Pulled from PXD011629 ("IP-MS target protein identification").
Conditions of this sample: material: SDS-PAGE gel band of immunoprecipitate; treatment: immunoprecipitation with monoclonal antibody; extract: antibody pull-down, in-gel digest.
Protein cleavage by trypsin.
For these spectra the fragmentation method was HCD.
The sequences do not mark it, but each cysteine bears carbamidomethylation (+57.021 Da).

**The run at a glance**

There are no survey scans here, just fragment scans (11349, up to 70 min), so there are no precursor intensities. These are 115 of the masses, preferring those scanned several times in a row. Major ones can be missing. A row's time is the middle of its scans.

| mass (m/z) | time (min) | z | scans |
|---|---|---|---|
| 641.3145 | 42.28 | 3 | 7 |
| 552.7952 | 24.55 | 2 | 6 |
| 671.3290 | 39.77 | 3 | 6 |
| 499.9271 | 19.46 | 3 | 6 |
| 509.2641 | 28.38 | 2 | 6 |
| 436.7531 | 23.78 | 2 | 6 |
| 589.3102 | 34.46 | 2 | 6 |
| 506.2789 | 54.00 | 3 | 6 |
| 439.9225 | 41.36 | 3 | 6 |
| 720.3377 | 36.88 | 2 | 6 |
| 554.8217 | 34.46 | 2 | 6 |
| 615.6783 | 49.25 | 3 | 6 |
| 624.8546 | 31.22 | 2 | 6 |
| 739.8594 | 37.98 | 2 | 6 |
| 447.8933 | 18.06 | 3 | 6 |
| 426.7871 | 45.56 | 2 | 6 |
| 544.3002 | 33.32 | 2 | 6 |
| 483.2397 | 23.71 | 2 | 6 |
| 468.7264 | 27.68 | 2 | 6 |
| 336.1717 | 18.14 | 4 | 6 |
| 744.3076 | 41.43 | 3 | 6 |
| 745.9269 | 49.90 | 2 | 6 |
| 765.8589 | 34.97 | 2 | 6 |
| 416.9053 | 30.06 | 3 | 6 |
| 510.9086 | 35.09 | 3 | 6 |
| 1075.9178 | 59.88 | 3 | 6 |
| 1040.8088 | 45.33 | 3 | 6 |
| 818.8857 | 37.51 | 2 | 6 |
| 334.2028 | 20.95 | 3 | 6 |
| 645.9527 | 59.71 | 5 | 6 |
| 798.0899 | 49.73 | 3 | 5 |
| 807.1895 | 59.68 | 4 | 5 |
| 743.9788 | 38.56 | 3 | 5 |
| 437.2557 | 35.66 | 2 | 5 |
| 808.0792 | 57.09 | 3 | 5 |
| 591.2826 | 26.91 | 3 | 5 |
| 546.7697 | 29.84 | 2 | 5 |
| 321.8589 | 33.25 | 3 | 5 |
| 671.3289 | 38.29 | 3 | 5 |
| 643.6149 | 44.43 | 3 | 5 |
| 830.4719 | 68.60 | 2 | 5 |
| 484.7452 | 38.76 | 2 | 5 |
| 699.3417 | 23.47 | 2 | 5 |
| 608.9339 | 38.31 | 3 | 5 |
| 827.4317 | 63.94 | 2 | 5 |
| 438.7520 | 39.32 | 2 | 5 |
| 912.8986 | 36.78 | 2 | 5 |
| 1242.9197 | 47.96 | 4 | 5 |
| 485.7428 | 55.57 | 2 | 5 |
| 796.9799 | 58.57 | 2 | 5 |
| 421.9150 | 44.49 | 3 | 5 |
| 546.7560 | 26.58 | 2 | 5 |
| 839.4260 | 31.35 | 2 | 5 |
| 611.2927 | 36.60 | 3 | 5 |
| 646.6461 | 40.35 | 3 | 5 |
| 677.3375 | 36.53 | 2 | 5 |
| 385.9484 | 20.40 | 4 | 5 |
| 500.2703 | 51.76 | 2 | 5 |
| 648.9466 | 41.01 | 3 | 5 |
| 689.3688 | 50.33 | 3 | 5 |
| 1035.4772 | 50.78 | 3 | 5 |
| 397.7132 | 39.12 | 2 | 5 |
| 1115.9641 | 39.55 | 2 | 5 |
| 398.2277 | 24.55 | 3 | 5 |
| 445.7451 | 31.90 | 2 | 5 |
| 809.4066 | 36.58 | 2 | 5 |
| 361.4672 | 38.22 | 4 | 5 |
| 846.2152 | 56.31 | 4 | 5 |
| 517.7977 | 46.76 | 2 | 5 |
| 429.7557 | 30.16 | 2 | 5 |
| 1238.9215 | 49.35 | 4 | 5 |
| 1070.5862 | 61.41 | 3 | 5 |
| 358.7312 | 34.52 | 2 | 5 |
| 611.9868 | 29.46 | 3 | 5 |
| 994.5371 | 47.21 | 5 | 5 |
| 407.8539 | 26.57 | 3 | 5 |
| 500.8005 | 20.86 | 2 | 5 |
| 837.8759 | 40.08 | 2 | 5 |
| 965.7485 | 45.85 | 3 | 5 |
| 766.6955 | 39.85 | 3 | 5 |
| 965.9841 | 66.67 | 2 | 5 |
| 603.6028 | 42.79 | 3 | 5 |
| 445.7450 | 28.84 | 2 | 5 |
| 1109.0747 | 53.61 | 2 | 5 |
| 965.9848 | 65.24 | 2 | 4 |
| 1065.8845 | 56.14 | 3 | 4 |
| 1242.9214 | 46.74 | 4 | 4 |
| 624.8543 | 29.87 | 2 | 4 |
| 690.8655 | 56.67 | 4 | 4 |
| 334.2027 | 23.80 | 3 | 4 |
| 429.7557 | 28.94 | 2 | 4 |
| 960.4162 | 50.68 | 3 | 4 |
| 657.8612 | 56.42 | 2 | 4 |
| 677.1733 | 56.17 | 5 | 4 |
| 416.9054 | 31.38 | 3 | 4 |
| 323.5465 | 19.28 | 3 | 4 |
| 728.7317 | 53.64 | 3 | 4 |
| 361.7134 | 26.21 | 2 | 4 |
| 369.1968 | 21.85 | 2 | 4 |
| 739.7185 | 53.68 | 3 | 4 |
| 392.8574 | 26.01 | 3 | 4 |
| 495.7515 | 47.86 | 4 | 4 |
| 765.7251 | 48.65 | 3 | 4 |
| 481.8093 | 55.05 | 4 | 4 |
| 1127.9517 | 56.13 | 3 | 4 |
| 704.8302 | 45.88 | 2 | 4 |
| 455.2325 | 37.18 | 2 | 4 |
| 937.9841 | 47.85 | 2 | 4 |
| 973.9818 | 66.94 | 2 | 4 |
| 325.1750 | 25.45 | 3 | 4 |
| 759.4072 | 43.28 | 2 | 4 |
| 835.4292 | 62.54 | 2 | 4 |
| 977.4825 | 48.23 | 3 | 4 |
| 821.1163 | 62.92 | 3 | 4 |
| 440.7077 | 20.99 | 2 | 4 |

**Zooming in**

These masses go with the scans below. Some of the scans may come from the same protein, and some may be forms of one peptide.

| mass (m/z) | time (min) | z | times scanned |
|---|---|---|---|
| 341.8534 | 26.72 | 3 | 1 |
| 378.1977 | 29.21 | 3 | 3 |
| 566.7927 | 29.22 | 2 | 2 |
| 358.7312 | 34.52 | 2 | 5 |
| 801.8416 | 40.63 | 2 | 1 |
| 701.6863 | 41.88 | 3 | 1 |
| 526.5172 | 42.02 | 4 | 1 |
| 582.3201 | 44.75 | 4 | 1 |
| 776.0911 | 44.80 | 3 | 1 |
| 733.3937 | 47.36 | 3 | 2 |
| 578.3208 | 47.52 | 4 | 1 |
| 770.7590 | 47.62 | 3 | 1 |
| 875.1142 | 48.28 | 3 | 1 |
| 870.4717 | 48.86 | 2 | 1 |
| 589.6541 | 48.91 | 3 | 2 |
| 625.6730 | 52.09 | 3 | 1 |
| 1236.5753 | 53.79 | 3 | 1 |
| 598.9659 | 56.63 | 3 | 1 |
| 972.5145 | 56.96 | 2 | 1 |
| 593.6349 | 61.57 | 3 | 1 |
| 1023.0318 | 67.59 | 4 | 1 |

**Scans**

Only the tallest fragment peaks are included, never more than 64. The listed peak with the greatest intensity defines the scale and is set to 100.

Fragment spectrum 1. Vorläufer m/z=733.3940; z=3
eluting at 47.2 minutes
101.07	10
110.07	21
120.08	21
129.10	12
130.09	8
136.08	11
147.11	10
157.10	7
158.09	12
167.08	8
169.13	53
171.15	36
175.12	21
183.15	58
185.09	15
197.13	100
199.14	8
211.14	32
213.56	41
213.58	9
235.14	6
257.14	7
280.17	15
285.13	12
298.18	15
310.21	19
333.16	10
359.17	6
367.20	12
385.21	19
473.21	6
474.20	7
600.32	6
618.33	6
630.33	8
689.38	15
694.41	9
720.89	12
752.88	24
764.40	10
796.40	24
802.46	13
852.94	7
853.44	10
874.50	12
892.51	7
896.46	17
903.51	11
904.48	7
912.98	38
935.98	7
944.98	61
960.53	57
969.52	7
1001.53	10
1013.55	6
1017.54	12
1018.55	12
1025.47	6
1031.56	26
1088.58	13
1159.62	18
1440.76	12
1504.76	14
Identified fragments:
  147.11 y1+
  618.33 y4+
  689.38 y5+
  802.46 y6+
  903.51 y7+
  960.53 y8+
  1031.56 y9+
  1159.62 y10+
  1504.76 y13+
  752.88 y13++
  796.40 y14++
  852.94 y15++
  896.46 y16++
  944.98 y17++
  630.33 y17+++
  1001.53 y18++
  197.13 b2+
  310.21 b3+
  694.41 b7+
  892.51 b9+
  129.10 y1-H2O+
  130.09 y1-NH3+
  600.32 y4-H2O+
  1013.55 y9-H2O+
  1440.76 y13-CH4SO+
  720.89 y13-CH4SO++
  764.40 y14-CH4SO++
  912.98 y17-CH4SO++
  935.98 y17-H2O++
  969.52 y18-CH4SO++
  874.50 b9-H2O+
  169.13 a2+
  157.10 PS-CO internal
  167.08 PS-H2O internal
  183.15 PL-CO internal
  185.09 PS internal
  211.14 PL internal
  280.17 LPS-H2O internal
  298.18 LPS internal
  385.21 PSLS internal
  474.20 PTM[Oxidation]Q internal
  101.07 Q immonium
  853.44 y15++ isotope
Interpretation: VPLPSLSPTM[Oxidation]QAGTIARWEK - 0.99

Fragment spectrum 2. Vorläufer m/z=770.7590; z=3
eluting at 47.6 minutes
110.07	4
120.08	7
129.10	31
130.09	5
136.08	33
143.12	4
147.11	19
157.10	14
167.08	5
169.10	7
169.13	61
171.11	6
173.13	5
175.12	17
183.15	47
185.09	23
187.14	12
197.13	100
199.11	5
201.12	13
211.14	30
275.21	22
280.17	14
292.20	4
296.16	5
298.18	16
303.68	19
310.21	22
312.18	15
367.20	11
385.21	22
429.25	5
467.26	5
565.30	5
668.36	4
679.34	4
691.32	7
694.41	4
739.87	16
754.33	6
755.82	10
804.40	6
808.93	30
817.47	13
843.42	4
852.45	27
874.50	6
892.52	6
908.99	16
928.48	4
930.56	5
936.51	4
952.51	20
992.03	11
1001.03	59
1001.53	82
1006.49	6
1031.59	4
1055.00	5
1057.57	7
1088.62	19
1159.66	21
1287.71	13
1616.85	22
Compared with scan 1, this peptide measures about 112.09 Da heavier. Shared peaks include that scan's b2+, b3+, b7+, b9+ and y1+. Shifted by that mass, divided by the ion's charge: scan 1's y13+ to 1616.85 (y14+ here), y13++ to 808.93 (y14++ here), y14++ to 852.45 (y15++ here), y15++ to 908.99 (y16++ here), y16++ to 952.51 (y17++ here).
Identified fragments:
  147.11 y1+
  275.21 y2+
  817.47 y6+
  930.56 y7+
  1031.59 y8+
  1088.62 y9+
  1159.66 y10+
  1287.71 y11+
  1616.85 y14+
  808.93 y14++
  852.45 y15++
  908.99 y16++
  952.51 y17++
  1001.03 y18++
  1057.57 y19++
  197.13 b2+
  310.21 b3+
  694.41 b7+
  892.52 b9+
  129.10 y1-H2O+
  130.09 y1-NH3+
  992.03 y18-H2O++
  292.20 b3-H2O+
  874.50 b9-H2O+
  169.13 a2+
  157.10 PS-CO internal
  167.08 PS-H2O internal
  171.11 PT-CO internal
  173.13 SL-CO internal
  183.15 PL-CO internal
  185.09 PS internal
  199.11 PT internal
  201.12 SL internal
  211.14 PL internal
  280.17 LPS-H2O internal
  298.18 LPS internal
  385.21 PSLS internal
  1001.53 y18++ isotope
Interpretation: VPLPSLSPTMQAGTIARWEKK - 0.99

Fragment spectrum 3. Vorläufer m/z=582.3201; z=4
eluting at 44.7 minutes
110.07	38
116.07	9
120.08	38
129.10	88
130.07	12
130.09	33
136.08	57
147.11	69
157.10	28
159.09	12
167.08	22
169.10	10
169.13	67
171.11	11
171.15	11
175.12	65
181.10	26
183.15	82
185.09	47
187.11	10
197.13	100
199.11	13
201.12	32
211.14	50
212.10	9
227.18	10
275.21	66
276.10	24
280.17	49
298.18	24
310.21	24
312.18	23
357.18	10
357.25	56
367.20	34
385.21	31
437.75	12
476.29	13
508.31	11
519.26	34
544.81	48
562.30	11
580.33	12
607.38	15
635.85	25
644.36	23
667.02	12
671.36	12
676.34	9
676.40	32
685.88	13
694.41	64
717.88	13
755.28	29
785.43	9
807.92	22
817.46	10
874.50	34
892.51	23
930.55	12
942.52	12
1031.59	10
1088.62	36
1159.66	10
Compared with scan 2, this peptide measures about 16.00 Da heavier. The peaks in common include scan 2's b9+, y1+, y2+, y6+, y7+, y8+, y9+ and y10+.
Identified fragments:
  147.11 y1+
  275.21 y2+
  817.46 y6+
  930.55 y7+
  1031.59 y8+
  1088.62 y9+
  544.81 y9++
  1159.66 y10+
  580.33 y10++
  644.36 y11++
  717.88 y12++
  197.13 b2+
  310.21 b3+
  607.38 b6+
  694.41 b7+
  892.51 b9+
  129.10 y1-H2O+
  130.09 y1-NH3+
  635.85 y11-NH3++
  685.88 y12-CH4SO++
  807.92 y14-H2O++
  476.29 b5-H2O+
  676.40 b7-H2O+
  874.50 b9-H2O+
  169.13 a2+
  157.10 PS-CO internal
  167.08 PS-H2O internal
  171.11 PT-CO internal
  181.10 PT-H2O internal
  183.15 PL-CO internal
  185.09 PS internal
  199.11 PT internal
  201.12 SL internal
  211.14 PL internal
  276.10 M[Oxidation]Q internal
  280.17 LPS-H2O internal
  298.18 LPS internal
  385.21 PSLS internal
  508.31 PLPSL internal
  159.09 W immonium
Interpretation: VPLPSLSPTM[Oxidation]QAGTIARWEKK - 0.98

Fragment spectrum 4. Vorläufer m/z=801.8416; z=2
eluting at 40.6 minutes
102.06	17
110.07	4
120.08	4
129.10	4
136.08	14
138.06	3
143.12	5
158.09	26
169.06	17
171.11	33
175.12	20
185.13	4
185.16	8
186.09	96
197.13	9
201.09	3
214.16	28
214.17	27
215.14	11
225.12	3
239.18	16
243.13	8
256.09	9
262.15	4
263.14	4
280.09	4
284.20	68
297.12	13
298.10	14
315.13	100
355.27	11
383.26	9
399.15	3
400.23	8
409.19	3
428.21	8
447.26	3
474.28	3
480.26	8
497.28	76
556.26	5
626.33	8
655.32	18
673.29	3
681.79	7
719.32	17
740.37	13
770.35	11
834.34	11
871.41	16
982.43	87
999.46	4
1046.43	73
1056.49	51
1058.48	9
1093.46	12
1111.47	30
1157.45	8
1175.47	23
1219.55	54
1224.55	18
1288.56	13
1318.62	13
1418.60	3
Identified fragments:
  175.12 y1+
  262.15 y2+
  409.19 y3+
  556.26 y4+
  719.32 y5+
  834.34 y6+
  1046.43 y8+
  1175.47 y9+
  1288.56 y10+
  186.09 b2+
  315.13 b3+
  428.21 b4+
  655.32 y5-CH4SO+
  770.35 y6-CH4SO+
  982.43 y8-CH4SO+
  1111.47 y9-CH4SO+
  1157.45 y9-H2O+
  1224.55 y10-CH4SO+
  169.06 b2-NH3+
  297.12 b3-H2O+
  298.10 b3-NH3+
  158.09 a2+
  102.06 E immonium
  120.08 F immonium
  136.08 Y immonium
Interpretation: NAEIEPDDYFM[Oxidation]SR - 0.99
Likely also present: VALVYGQMNEPPGAR, 2+, precursor 801.41. Ions: b2+ 171.11, b3+ 284.20, b4+ 383.26, y4+ 400.23, y5+ 497.28, y6+ 626.33, y7+ 740.37, y8+ 871.41, y9+ 999.46, y10+ 1056.49, y11+ 1219.55, y12+ 1318.62

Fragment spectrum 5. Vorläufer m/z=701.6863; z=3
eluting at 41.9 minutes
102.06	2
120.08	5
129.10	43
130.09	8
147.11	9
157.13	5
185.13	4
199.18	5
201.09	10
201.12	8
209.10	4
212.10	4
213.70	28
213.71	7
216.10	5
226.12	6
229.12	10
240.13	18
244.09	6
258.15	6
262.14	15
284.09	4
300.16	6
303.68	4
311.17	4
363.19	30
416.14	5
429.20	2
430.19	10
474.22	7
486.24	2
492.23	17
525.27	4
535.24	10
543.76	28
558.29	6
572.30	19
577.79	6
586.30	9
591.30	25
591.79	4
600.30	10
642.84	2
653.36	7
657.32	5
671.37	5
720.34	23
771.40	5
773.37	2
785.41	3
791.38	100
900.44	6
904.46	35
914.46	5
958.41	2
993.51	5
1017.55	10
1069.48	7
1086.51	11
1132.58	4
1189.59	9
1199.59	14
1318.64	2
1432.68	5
Identified fragments:
  147.11 y1+
  262.14 y2+
  363.19 y3+
  492.23 y4+
  591.30 y5+
  720.34 y6+
  791.38 y7+
  904.46 y8+
  1017.55 y9+
  1132.58 y10+
  1189.59 y11+
  1318.64 y12+
  1432.68 y13+
  258.15 b2+
  430.19 b4+
  558.29 b5+
  671.37 b6+
  785.41 b7+
  914.46 b8+
  486.24 b9++
  1086.51 b10+
  543.76 b10++
  1199.59 b11+
  600.30 b11++
  129.10 y1-H2O+
  130.09 y1-NH3+
  474.22 y4-H2O+
  773.37 y7-H2O+
  586.30 y11-H2O++
  240.13 b2-H2O+
  653.36 b6-H2O+
  1069.48 b10-NH3+
  535.24 b10-NH3++
  591.79 b11-NH3++
  157.13 IA-CO internal
  185.13 IA internal
  201.09 AE internal
  201.12 DL-CO internal
  216.10 NE-CO internal
  229.12 DL internal
  244.09 NE internal
  300.16 AEV internal
  416.14 NEGD internal
  429.20 AEVE internal
  102.06 E immonium
Interpretation: KEGDKINEGDLIAEVETDK - 0.99
Likely also present: GSLAAVAHAQSLVEAQPNVDK, 3+, precursor 702.37. Ions: y5+ 572.30, y7+ 771.40, y8+ 900.44, b11+ 993.51

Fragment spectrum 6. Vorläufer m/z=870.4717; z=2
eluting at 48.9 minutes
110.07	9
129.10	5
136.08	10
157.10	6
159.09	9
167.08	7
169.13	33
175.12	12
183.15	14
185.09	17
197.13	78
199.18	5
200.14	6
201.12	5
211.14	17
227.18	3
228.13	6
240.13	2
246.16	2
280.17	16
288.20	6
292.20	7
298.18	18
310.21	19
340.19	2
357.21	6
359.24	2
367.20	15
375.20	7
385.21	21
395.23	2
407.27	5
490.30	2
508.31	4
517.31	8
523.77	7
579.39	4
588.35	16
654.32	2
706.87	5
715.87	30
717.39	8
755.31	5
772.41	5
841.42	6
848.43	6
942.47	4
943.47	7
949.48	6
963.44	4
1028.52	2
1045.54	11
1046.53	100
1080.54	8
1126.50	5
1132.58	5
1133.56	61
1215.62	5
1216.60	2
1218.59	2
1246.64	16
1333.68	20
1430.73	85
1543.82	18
Compared with scan 2, the neutral mass is about 570.33 Da lighter. The peaks in common include scan 2's b2+ and b3+. Shifted by that mass, divided by the ion's charge: that scan's y11+ to 717.39 (y7+ here), y14+ to 1046.53 (y10+ here), y14++ to 523.77 (y10++ here), y18++ to 715.87 (y14++ here), y19++ to 772.41 (y15++ here).
Identified fragments:
  175.12 y1+
  246.16 y2+
  359.24 y3+
  517.31 y5+
  588.35 y6+
  717.39 y7+
  848.43 y8+
  949.48 y9+
  1046.53 y10+
  523.77 y10++
  1133.56 y11+
  1246.64 y12+
  1333.68 y13+
  1430.73 y14+
  715.87 y14++
  1543.82 y15+
  772.41 y15++
  197.13 b2+
  310.21 b3+
  407.27 b4+
  1028.52 y10-H2O+
  706.87 y14-H2O++
  292.20 b3-H2O+
  169.13 a2+
  157.10 PS-CO internal
  167.08 PS-H2O internal
  183.15 PL-CO internal
  185.09 PS internal
  201.12 SL internal
  211.14 PL internal
  280.17 LPS-H2O internal
  298.18 LPS internal
  385.21 PSLS internal
  395.23 PLPS internal
  508.31 PLPSL internal
Interpretation: VPLPSLSPTMQ[Deamidated]AGTIAR - 0.99

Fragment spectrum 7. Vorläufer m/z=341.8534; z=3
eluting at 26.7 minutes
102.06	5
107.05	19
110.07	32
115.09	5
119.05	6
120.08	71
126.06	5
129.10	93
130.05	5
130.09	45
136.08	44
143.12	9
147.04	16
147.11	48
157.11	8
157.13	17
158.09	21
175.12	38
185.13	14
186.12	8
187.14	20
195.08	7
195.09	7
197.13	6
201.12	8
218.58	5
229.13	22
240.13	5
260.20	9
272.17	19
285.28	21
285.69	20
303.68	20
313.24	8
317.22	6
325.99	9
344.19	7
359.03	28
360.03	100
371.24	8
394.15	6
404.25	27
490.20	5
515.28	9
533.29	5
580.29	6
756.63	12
Identified fragments:
  147.11 y1+
  260.20 y2+
  317.22 y3+
  404.25 y4+
  533.29 y5+
  186.12 b2+
  344.19 b4+
  129.10 y1-H2O+
  130.09 y1-NH3+
  515.28 y5-H2O+
  102.06 E immonium
  120.08 F immonium
Interpretation: GKGTFESGLK - 0.99

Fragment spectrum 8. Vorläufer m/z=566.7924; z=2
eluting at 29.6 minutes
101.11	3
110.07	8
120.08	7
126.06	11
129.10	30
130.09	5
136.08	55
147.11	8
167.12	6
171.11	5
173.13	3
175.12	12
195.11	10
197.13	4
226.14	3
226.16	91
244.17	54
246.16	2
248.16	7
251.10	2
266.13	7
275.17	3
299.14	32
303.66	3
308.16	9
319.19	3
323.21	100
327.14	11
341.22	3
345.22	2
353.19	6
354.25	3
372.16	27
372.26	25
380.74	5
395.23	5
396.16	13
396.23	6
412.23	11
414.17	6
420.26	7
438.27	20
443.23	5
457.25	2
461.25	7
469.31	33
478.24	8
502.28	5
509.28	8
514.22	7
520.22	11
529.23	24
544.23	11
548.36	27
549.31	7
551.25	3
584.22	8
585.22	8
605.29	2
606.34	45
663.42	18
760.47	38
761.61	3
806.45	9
Identified fragments:
  147.11 y1+
  275.17 y2+
  412.23 y3+
  509.28 y4+
  606.34 y5+
  806.45 y7+
  327.14 b2+
  414.17 b3+
  129.10 y1-H2O+
  130.09 y1-NH3+
  396.16 b3-H2O+
  299.14 a2+
  395.23 SLPP internal
  101.11 K immonium
  110.07 H immonium
  136.08 Y immonium
Interpretation: YYSLPPHQK - 0.99

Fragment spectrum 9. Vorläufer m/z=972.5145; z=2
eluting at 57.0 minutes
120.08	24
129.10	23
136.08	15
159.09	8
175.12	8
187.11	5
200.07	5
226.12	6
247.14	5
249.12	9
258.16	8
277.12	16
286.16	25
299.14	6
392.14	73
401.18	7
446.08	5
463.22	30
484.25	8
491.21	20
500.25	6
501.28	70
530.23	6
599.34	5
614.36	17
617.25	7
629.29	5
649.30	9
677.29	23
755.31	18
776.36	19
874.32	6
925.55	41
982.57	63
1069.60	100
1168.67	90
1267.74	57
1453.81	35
Identified fragments:
  175.12 y1+
  501.28 y4+
  614.36 y5+
  925.55 y8+
  982.57 y9+
  1069.60 y10+
  1168.67 y11+
  1267.74 y12+
  1453.81 y13+
  277.12 b2+
  392.14 b3+
  491.21 b4+
  677.29 b5+
  776.36 b6+
  258.16 y2-H2O+
  484.25 y4-NH3+
  249.12 a2+
  463.22 a4+
  649.30 a5+
  187.11 VS internal
  226.12 PQ internal
  286.16 VW internal
  401.18 DVW internal
  500.25 DVWV internal
  530.23 EDVW internal
  120.08 F immonium
  159.09 W immonium
Interpretation: FEDVWVVSGPLTLPQTR - 0.99

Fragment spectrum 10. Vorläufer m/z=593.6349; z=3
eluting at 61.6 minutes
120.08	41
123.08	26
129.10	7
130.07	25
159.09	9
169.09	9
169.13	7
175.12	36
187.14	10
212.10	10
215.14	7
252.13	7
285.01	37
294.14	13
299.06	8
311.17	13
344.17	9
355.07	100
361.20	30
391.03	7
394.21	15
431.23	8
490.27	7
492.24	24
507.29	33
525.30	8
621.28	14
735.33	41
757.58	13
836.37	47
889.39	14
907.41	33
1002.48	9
Identified fragments:
  175.12 y1+
  361.20 y2+
  492.24 y3+
  621.28 y4+
  735.33 y5+
  836.37 y6+
  907.41 y7+
  212.10 b2+
  311.17 b3+
  525.30 b5+
  344.17 y2-NH3+
  889.39 y7-H2O+
  1002.48 y8-H2O+
  294.14 b3-NH3+
  394.21 b4-H2O+
  507.29 b5-H2O+
  187.14 TI-CO internal
  215.14 TI internal
  120.08 F immonium
  159.09 W immonium
Interpretation: NPVTIFSLATNEMWR - 0.99

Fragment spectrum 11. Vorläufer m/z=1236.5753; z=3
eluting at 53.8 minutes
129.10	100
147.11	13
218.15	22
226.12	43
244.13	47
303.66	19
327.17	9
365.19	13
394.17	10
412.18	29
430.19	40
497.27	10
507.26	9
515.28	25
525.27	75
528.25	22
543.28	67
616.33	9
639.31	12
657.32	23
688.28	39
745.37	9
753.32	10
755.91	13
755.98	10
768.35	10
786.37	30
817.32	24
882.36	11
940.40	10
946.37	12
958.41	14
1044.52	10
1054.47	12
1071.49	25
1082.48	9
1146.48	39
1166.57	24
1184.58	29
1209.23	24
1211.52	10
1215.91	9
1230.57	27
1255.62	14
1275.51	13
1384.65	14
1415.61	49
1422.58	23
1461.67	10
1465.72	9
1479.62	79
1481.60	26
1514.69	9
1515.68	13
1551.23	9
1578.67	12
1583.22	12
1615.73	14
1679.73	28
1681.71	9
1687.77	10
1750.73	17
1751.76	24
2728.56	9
Identified fragments:
  147.11 y1+
  218.15 y2+
  365.19 y3+
  528.25 y4+
  688.28 y5+
  817.32 y6+
  946.37 y7+
  1146.48 y9+
  1275.51 y10+
  1422.58 y11+
  1479.62 y12+
  1578.67 y13+
  1679.73 y14+
  430.19 b4+
  543.28 b5+
  657.32 b6+
  786.37 b7+
  958.41 b9+
  1071.49 b10+
  1184.58 b11+
  1255.62 b12+
  1384.65 b13+
  129.10 y1-H2O+
  753.32 y6-CH4SO+
  882.36 y7-CH4SO+
  1082.48 y9-CH4SO+
  1415.61 y12-CH4SO+
  1514.69 y13-CH4SO+
  1615.73 y14-CH4SO+
  412.18 b4-H2O+
  525.27 b5-H2O+
  639.31 b6-H2O+
  768.35 b7-H2O+
  940.40 b9-H2O+
  1054.47 b10-NH3+
  1166.57 b11-H2O+
  1465.72 b14-H2O+
  515.28 a5+
  1230.57 p-NH3+++
  244.13 DK internal
Interpretation: EGDKINEGDLIAEVETDKATVGFESLEECYM[Oxidation]AK via the M+1 peak - 0.99

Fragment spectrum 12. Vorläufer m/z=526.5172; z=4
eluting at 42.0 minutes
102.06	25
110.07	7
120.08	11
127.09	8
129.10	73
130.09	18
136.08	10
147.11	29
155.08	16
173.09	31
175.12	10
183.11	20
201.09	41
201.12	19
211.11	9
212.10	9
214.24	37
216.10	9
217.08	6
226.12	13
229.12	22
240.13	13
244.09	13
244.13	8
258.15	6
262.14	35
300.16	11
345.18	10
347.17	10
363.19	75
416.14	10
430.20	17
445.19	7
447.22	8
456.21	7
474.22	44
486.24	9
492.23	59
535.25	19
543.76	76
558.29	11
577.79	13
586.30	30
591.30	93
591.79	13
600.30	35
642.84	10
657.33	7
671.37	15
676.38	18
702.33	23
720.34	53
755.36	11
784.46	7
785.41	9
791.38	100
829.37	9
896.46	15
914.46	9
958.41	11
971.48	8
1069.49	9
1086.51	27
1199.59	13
The same neutral mass as scan 5, at another charge and at about the same time. Shared peaks include that scan's b11++, y1+, y2+, y3+, y4+, y5+, y6+ and y7+.
Identified fragments:
  147.11 y1+
  262.14 y2+
  363.19 y3+
  492.23 y4+
  591.30 y5+
  720.34 y6+
  791.38 y7+
  258.15 b2+
  430.20 b4+
  558.29 b5+
  671.37 b6+
  785.41 b7+
  914.46 b8+
  971.48 b9+
  486.24 b9++
  1086.51 b10+
  543.76 b10++
  1199.59 b11+
  600.30 b11++
  129.10 y1-H2O+
  130.09 y1-NH3+
  244.13 y2-H2O+
  345.18 y3-H2O+
  173.09 y3-H2O++
  474.22 y4-H2O+
  702.33 y6-H2O+
  240.13 b2-H2O+
  1069.49 b10-NH3+
  535.25 b10-NH3++
  591.79 b11-NH3++
  201.09 AE internal
  201.12 DL-CO internal
  216.10 NE-CO internal
  217.08 TD internal
  229.12 DL internal
  244.09 NE internal
  300.16 AEV internal
  416.14 NEGD internal
  445.19 VETD internal
  102.06 E immonium
Interpretation: KEGDKINEGDLIAEVETDK - 0.99

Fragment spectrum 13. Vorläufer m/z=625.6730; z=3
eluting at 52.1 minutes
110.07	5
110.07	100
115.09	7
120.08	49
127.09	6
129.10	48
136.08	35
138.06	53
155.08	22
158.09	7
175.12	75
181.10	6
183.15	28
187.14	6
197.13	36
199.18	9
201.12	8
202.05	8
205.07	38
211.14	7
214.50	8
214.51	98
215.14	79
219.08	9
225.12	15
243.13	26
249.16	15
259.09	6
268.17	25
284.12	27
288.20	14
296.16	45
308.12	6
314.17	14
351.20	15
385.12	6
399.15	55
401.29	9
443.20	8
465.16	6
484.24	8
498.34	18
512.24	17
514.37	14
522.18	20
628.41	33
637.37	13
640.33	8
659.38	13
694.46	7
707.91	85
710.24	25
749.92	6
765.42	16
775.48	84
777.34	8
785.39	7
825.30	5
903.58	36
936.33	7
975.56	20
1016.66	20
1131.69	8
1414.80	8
Identified fragments:
  175.12 y1+
  288.20 y2+
  401.29 y3+
  514.37 y4+
  628.41 y5+
  775.48 y6+
  903.58 y7+
  1016.66 y8+
  1131.69 y9+
  659.38 y11++
  1414.80 y12+
  707.91 y12++
  243.13 b2+
  314.17 b3+
  158.09 y1-NH3+
  225.12 b2-H2O+
  296.16 b3-H2O+
  443.20 b4-H2O+
  215.14 a2+
  127.09 PG-CO internal
  155.08 PG internal
  219.08 AM[Oxidation] internal
  284.12 PGE internal
  399.15 PGED internal
  512.24 PGEDL internal
  640.33 PGEDLK internal
  120.08 F immonium
Interpretation: ELAM[Oxidation]PGEDLKFNLILR - 0.99

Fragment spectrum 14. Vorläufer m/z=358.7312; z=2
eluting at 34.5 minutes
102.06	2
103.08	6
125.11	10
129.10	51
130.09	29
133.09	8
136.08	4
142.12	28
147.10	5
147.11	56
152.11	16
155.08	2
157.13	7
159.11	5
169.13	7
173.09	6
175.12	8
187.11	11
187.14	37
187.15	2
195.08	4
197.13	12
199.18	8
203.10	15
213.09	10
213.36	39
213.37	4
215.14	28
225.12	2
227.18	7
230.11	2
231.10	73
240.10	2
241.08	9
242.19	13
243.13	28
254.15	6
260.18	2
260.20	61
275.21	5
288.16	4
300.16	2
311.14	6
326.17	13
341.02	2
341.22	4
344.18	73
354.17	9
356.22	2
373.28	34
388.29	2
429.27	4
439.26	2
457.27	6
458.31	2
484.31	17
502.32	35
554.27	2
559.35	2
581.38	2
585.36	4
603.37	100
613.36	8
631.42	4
Identified fragments: -
Interpretation: unknown

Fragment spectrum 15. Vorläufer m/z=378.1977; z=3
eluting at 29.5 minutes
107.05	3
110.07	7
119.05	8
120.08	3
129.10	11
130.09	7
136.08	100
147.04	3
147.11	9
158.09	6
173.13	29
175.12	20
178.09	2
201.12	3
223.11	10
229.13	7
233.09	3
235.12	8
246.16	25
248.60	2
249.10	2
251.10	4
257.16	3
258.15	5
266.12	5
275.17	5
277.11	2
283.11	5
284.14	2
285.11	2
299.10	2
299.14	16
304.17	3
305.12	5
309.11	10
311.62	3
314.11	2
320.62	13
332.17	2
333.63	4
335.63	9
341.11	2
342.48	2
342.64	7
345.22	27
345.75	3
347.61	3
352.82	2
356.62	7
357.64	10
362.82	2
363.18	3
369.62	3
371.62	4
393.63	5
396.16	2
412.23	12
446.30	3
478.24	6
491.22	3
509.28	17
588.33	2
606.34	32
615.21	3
The same neutral mass as scan 8, at another charge and at about the same time. Recurring here: that scan's y1+, y2+, y3+, y4+ and y5+.
Identified fragments:
  147.11 y1+
  275.17 y2+
  412.23 y3+
  509.28 y4+
  606.34 y5+
  129.10 y1-H2O+
  130.09 y1-NH3+
  257.16 y2-H2O+
  258.15 y2-NH3+
  396.16 b3-H2O+
  299.14 a2+
  332.17 PPH internal
  363.18 PHQ internal
  110.07 H immonium
  136.08 Y immonium
Interpretation: YYSLPPHQK - 0.98

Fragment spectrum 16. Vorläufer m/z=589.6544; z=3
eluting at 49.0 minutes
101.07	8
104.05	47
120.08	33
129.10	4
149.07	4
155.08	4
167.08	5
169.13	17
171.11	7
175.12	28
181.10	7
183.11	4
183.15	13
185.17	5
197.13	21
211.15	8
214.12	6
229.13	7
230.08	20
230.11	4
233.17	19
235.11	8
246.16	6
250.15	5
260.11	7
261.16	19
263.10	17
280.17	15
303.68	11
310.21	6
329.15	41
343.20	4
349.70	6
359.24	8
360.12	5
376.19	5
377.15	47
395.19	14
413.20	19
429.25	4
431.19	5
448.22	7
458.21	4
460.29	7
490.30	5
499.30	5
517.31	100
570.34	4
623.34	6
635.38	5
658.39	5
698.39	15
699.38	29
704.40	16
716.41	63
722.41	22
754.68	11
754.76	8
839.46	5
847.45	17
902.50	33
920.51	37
Compared with scan 6, the neutral mass is about 27.01 Da heavier. The peaks in common include scan 6's b2+, b3+, y1+, y2+, y3+ and y5+.
Identified fragments:
  175.12 y1+
  246.16 y2+
  359.24 y3+
  460.29 y4+
  517.31 y5+
  716.41 y7+
  847.45 y8+
  623.34 y12++
  197.13 b2+
  310.21 b3+
  635.38 b6+
  722.41 b7+
  920.51 b9+
  229.13 y2-NH3+
  499.30 y5-H2O+
  250.15 y5-H2O++
  570.34 y6-H2O+
  698.39 y7-H2O+
  699.38 y7-NH3+
  349.70 y7-H2O++
  704.40 b7-H2O+
  902.50 b9-H2O+
  169.13 a2+
  183.15 PL-CO internal
  211.15 PL internal
  230.11 AGT internal
  260.11 MQ internal
  343.20 AGTI internal
  413.20 PS[Formyl]LS internal
  458.21 PTMQ internal
  101.07 Q immonium
  104.05 M immonium
Interpretation: VPLPS[Formyl]LSPTMQAGTIAR - 0.75 or VPLPSLS[Formyl]PTMQAGTIAR - 0.10 or another sequence or form - 0.15

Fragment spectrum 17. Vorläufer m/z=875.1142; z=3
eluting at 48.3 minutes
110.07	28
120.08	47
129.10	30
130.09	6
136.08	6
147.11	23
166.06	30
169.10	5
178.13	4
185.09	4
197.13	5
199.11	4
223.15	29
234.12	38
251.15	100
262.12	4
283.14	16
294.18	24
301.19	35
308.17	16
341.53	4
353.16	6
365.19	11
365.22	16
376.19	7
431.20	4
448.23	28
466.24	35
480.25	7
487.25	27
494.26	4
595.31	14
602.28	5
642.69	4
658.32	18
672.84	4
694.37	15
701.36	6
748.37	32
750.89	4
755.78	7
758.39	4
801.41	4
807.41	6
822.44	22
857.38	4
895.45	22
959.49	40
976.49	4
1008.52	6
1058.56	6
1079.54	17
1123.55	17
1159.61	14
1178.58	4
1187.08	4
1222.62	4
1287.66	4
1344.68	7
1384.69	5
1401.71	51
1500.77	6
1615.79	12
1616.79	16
Identified fragments:
  147.11 y1+
  294.18 y2+
  365.22 y3+
  494.26 y4+
  595.31 y5+
  694.37 y6+
  822.44 y7+
  959.49 y8+
  480.25 y8++
  1058.56 y9+
  1159.61 y10+
  1287.66 y12+
  1344.68 y13+
  672.84 y13++
  1401.71 y14+
  701.36 y14++
  1500.77 y15+
  750.89 y15++
  1615.79 y16+
  1079.54 y21++
  1187.08 y24++
  251.15 b2+
  308.17 b3+
  365.19 b4+
  466.24 b5+
  748.37 b8+
  895.45 b9+
  448.23 b9++
  1008.52 b10+
  1123.55 b11+
  1222.62 b12+
  129.10 y1-H2O+
  130.09 y1-NH3+
  1384.69 y14-NH3+
  1178.58 y24-NH3++
  223.15 a2+
  169.10 PA internal
  199.11 TP internal
  234.12 NF-CO internal
  262.12 NF internal
  283.14 PAN internal
  353.16 HGGT internal
  376.19 FLD internal
  658.32 PANFLD internal
  110.07 H immonium
  120.08 F immonium
  1616.79 y16+ isotope
Interpretation: LHGGTPANFLDVGGGATVHQVTEAFK - 0.99

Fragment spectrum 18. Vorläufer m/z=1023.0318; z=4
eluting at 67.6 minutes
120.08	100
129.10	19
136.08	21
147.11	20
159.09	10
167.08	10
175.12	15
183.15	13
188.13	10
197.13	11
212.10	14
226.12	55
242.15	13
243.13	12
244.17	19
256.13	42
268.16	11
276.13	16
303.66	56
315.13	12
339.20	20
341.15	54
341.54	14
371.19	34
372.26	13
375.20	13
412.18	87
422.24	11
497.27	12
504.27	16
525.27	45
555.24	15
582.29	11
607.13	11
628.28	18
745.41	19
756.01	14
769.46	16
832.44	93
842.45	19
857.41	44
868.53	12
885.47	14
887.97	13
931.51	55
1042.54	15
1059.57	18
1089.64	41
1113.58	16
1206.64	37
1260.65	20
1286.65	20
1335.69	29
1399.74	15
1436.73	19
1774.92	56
Identified fragments:
  147.11 y1+
  504.27 y4+
  745.41 y6+
  832.44 y7+
  931.51 y8+
  1059.57 y9+
  1206.64 y10+
  1335.69 y11+
  1436.73 y12+
  1774.92 y15+
  887.97 y15++
  1042.54 b11+
  1113.58 b12+
  1260.65 b13+
  129.10 y1-H2O+
  256.13 b3-H2O+
  242.15 ALG internal
  276.13 GAF internal
  315.13 NEA internal
  339.20 PQL internal
  341.15 PNE internal
  371.19 EAIG internal
  375.20 FQV internal
  412.18 PNEA internal
  525.27 PNEAI internal
  582.29 PNEAIG internal
  120.08 F immonium
Interpretation: SSVSTEPLALGAFVVPNEAIGFQPQLTEFQVSLQDLEK - 0.90

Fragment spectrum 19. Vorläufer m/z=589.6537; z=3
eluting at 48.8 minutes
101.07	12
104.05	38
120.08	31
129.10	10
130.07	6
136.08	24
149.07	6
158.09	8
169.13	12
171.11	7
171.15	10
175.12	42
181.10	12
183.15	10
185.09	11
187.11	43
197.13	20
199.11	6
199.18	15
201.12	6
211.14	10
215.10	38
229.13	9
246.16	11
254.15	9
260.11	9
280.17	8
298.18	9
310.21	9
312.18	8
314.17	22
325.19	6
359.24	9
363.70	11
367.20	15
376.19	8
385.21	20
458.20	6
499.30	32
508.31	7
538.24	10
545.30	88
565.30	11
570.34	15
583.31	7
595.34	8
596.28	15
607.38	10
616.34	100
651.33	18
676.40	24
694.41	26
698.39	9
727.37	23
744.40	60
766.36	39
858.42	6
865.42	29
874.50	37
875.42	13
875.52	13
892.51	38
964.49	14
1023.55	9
Compared with scan 6, this peptide measures about 27.01 Da heavier. The peaks in common include that scan's b2+, b3+, y1+, y2+ and y3+. Shifted by that mass: that scan's y7+ to 744.40.
Identified fragments:
  175.12 y1+
  246.16 y2+
  359.24 y3+
  545.30 y5+
  616.34 y6+
  744.40 y7+
  197.13 b2+
  310.21 b3+
  607.38 b6+
  694.41 b7+
  892.51 b9+
  1023.55 b10+
  158.09 y1-NH3+
  229.13 y2-NH3+
  727.37 y7-NH3+
  363.70 y7-H2O++
  858.42 y8-NH3+
  676.40 b7-H2O+
  874.50 b9-H2O+
  169.13 a2+
  171.11 PT-CO internal
  181.10 PT-H2O internal
  183.15 PL-CO internal
  185.09 PS internal
  199.11 PT internal
  201.12 SL internal
  211.14 PL internal
  260.11 MQ internal
  280.17 LPS-H2O internal
  298.18 LPS internal
  314.17 T[Formyl]IA internal
  385.21 PSLS internal
  458.20 PTMQ internal
  508.31 PLPSL internal
  583.31 PSLSPT internal
  595.34 PLPSLS internal
  101.07 Q immonium
  104.05 M immonium
Interpretation: VPLPSLSPTMQAGT[Formyl]IAR - 0.85 or another sequence or form - 0.15

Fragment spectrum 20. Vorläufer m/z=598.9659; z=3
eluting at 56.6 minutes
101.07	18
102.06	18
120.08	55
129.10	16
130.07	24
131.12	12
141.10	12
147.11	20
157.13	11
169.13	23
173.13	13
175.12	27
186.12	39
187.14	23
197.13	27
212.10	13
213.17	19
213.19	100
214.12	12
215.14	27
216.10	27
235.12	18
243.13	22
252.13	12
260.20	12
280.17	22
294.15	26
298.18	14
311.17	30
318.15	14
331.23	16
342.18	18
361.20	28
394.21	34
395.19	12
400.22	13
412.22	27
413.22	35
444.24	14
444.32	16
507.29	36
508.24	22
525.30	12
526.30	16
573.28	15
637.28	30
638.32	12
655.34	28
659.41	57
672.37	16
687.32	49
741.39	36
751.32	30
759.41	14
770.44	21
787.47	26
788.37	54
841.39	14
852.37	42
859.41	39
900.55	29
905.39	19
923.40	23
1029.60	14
Compared with scan 10, the neutral mass is about 15.99 Da heavier. Recurring here: that scan's b2+, b3+, b5+, y1+ and y2+. Shifted by that mass: scan 10's y3+ to 508.24, y4+ to 637.28, y5+ to 751.32, y6+ to 852.37, y7+ to 923.40.
Identified fragments:
  175.12 y1+
  361.20 y2+
  508.24 y3+
  637.28 y4+
  751.32 y5+
  852.37 y6+
  923.40 y7+
  212.10 b2+
  311.17 b3+
  412.22 b4+
  525.30 b5+
  672.37 b6+
  759.41 b7+
  444.24 y3-CH4SO+
  573.28 y4-CH4SO+
  687.32 y5-CH4SO+
  788.37 y6-CH4SO+
  859.41 y7-CH4SO+
  905.39 y7-H2O+
  294.15 b3-NH3+
  394.21 b4-H2O+
  395.19 b4-NH3+
  507.29 b5-H2O+
  741.39 b7-H2O+
  280.17 PVT-H2O internal
  298.18 PVT internal
  400.22 LATN internal
  102.06 E immonium
  120.08 F immonium
Interpretation: NPVTIFSLATNEM[Oxidation]WR - 0.99
Likely also present: NVQALEIELQSQLALK, 3+, precursor 599.68. Ions: y1+ 147.11, b2+ 214.12, y2+ 260.20, y3+ 331.23, b3+ 342.18, b4+ 413.22, y4+ 444.32, b5+ 526.30, b6+ 655.34, y6+ 659.41, y7+ 787.47, y8+ 900.55, y9+ 1029.60

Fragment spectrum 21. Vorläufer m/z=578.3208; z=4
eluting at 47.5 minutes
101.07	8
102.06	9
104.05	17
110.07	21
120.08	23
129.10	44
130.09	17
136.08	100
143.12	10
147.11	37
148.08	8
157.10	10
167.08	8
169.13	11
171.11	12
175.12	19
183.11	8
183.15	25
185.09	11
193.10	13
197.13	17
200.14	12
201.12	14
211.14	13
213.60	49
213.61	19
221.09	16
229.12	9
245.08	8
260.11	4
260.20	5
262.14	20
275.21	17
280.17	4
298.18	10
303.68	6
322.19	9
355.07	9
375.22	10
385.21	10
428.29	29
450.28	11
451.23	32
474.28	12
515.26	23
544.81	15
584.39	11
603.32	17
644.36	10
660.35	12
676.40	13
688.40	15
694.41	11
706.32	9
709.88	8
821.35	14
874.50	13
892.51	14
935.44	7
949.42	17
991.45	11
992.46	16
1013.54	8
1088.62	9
The same neutral mass as scan 2, at another charge and at about the same time. The peaks in common include scan 2's b2+, b7+, b9+, y1+, y2+ and y9+.
Identified fragments:
  147.11 y1+
  275.21 y2+
  1088.62 y9+
  544.81 y9++
  644.36 y11++
  709.88 y12++
  197.13 b2+
  694.41 b7+
  892.51 b9+
  129.10 y1-H2O+
  130.09 y1-NH3+
  676.40 b7-H2O+
  874.50 b9-H2O+
  169.13 a2+
  280.17 LPS-H2O internal
  298.18 LPS internal
  385.21 PSLS internal
  101.07 Q immonium
  102.06 E immonium
  104.05 M immonium
Interpretation: VPLPSLSPTMQAGTIARWEKK - 0.90

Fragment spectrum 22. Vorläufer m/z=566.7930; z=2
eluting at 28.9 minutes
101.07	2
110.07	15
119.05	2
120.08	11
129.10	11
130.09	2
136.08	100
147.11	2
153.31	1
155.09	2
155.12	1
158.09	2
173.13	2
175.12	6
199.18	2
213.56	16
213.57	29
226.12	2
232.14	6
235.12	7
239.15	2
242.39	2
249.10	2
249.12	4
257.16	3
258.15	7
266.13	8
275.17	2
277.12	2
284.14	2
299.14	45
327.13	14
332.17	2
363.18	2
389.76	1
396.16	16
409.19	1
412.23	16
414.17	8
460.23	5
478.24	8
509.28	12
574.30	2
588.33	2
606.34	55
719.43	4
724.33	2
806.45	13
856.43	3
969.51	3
The same neutral mass as scan 15, at another charge. Recurring here: that scan's y1+, y2+, y3+, y4+ and y5+.
Identified fragments:
  147.11 y1+
  275.17 y2+
  412.23 y3+
  509.28 y4+
  606.34 y5+
  719.43 y6+
  806.45 y7+
  969.51 y8+
  327.13 b2+
  414.17 b3+
  129.10 y1-H2O+
  130.09 y1-NH3+
  257.16 y2-H2O+
  258.15 y2-NH3+
  396.16 b3-H2O+
  299.14 a2+
  235.12 PH internal
  266.13 HQ internal
  332.17 PPH internal
  363.18 PHQ internal
  460.23 PPHQ internal
  101.07 Q immonium
  110.07 H immonium
  136.08 Y immonium
Interpretation: YYSLPPHQK - 0.99

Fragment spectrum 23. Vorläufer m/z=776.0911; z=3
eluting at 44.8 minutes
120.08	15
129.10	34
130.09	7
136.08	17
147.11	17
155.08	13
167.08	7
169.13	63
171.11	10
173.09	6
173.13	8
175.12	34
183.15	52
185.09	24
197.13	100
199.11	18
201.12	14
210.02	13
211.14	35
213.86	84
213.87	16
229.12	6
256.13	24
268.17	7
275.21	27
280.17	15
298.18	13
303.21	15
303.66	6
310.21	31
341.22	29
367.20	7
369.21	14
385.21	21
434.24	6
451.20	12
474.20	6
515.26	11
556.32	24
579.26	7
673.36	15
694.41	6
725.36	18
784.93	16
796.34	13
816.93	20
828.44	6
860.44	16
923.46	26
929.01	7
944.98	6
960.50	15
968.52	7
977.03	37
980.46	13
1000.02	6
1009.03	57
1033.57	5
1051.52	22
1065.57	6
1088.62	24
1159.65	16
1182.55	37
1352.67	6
The same neutral mass as scan 3, in a different charge state and at about the same time. Recurring here: that scan's b2+, b3+, b7+, y1+, y2+, y9+ and y10+.
Identified fragments:
  147.11 y1+
  275.21 y2+
  1088.62 y9+
  1159.65 y10+
  816.93 y14++
  860.44 y15++
  960.50 y17++
  1009.03 y18++
  1065.57 y19++
  197.13 b2+
  310.21 b3+
  694.41 b7+
  129.10 y1-H2O+
  130.09 y1-NH3+
  784.93 y14-CH4SO++
  828.44 y15-CH4SO++
  977.03 y18-CH4SO++
  1000.02 y18-H2O++
  1033.57 y19-CH4SO++
  169.13 a2+
  280.17 LPS-H2O internal
  298.18 LPS internal
  385.21 PSLS internal
  474.20 PTM[Oxidation]Q internal
Interpretation: VPLPSLSPTM[Oxidation]QAGTIARWEKK - 0.90

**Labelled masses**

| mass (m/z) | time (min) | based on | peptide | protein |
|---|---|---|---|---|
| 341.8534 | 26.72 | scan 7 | GKGTFESGLK | SUCLA2 |
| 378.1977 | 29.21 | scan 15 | YYSLPPHQK | DLAT |
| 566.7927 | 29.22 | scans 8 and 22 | YYSLPPHQK | DLAT |
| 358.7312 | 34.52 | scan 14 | no label | - |
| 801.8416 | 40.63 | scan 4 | NAEIEPDDYFM[Oxidation]SR | EXOG |
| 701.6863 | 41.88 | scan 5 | KEGDKINEGDLIAEVETDK | DLAT |
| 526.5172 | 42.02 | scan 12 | KEGDKINEGDLIAEVETDK | DLAT |
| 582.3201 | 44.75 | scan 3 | VPLPSLSPTM[Oxidation]QAGTIARWEKK | DLAT |
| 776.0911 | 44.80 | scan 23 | VPLPSLSPTM[Oxidation]QAGTIARWEKK | DLAT |
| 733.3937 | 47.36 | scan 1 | VPLPSLSPTM[Oxidation]QAGTIARWEK | DLAT |
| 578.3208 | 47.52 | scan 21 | VPLPSLSPTMQAGTIARWEKK | DLAT |
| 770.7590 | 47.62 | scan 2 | VPLPSLSPTMQAGTIARWEKK | DLAT |
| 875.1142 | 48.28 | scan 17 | LHGGTPANFLDVGGGATVHQVTEAFK | SUCLA2 |
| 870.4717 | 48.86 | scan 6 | VPLPSLSPTMQ[Deamidated]AGTIAR | DLAT |
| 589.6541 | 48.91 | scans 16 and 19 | VPLPSLSPTMQAGT[Formyl]IAR | DLAT |
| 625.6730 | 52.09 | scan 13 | ELAM[Oxidation]PGEDLKFNLILR | TUFM |
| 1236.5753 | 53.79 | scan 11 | EGDKINEGDLIAEVETDKATVGFESLEECYM[Oxidation]AK via the M+1 peak | DLAT |
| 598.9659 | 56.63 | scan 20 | NPVTIFSLATNEM[Oxidation]WR | SSBP1 |
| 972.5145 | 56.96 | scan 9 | FEDVWVVSGPLTLPQTR | EXOG |
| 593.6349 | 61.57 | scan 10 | NPVTIFSLATNEMWR | SSBP1 |
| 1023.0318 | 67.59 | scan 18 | SSVSTEPLALGAFVVPNEAIGFQPQLTEFQVSLQDLEK | EXOG |

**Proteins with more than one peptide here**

- Scans 1, 2, 3, 5, 6, 8, 11, 12, 15, 16, 19, 21, 22 and 23: 6 peptides of Dihydrolipoyllysine-residue acetyltransferase component of pyruvate dehydrogenase complex, mitochondrial (DLAT, P10515, Homo sapiens). These scans cover residues 85-147 of its 647 residues.
- Scans 4, 9 and 18: 3 peptides of Nuclease EXOG, mitochondrial (EXOG, Q9Y2C4, Homo sapiens). These scans cover residues 189-205, 237-274 and 334-346 of its 368 residues.
- Scans 7 and 17: 2 peptides of Succinate--CoA ligase [ADP-forming] subunit beta, mitochondrial (SUCLA2, Q9P2R7, Homo sapiens). These scans cover residues 107-116 and 337-362 of its 463 residues.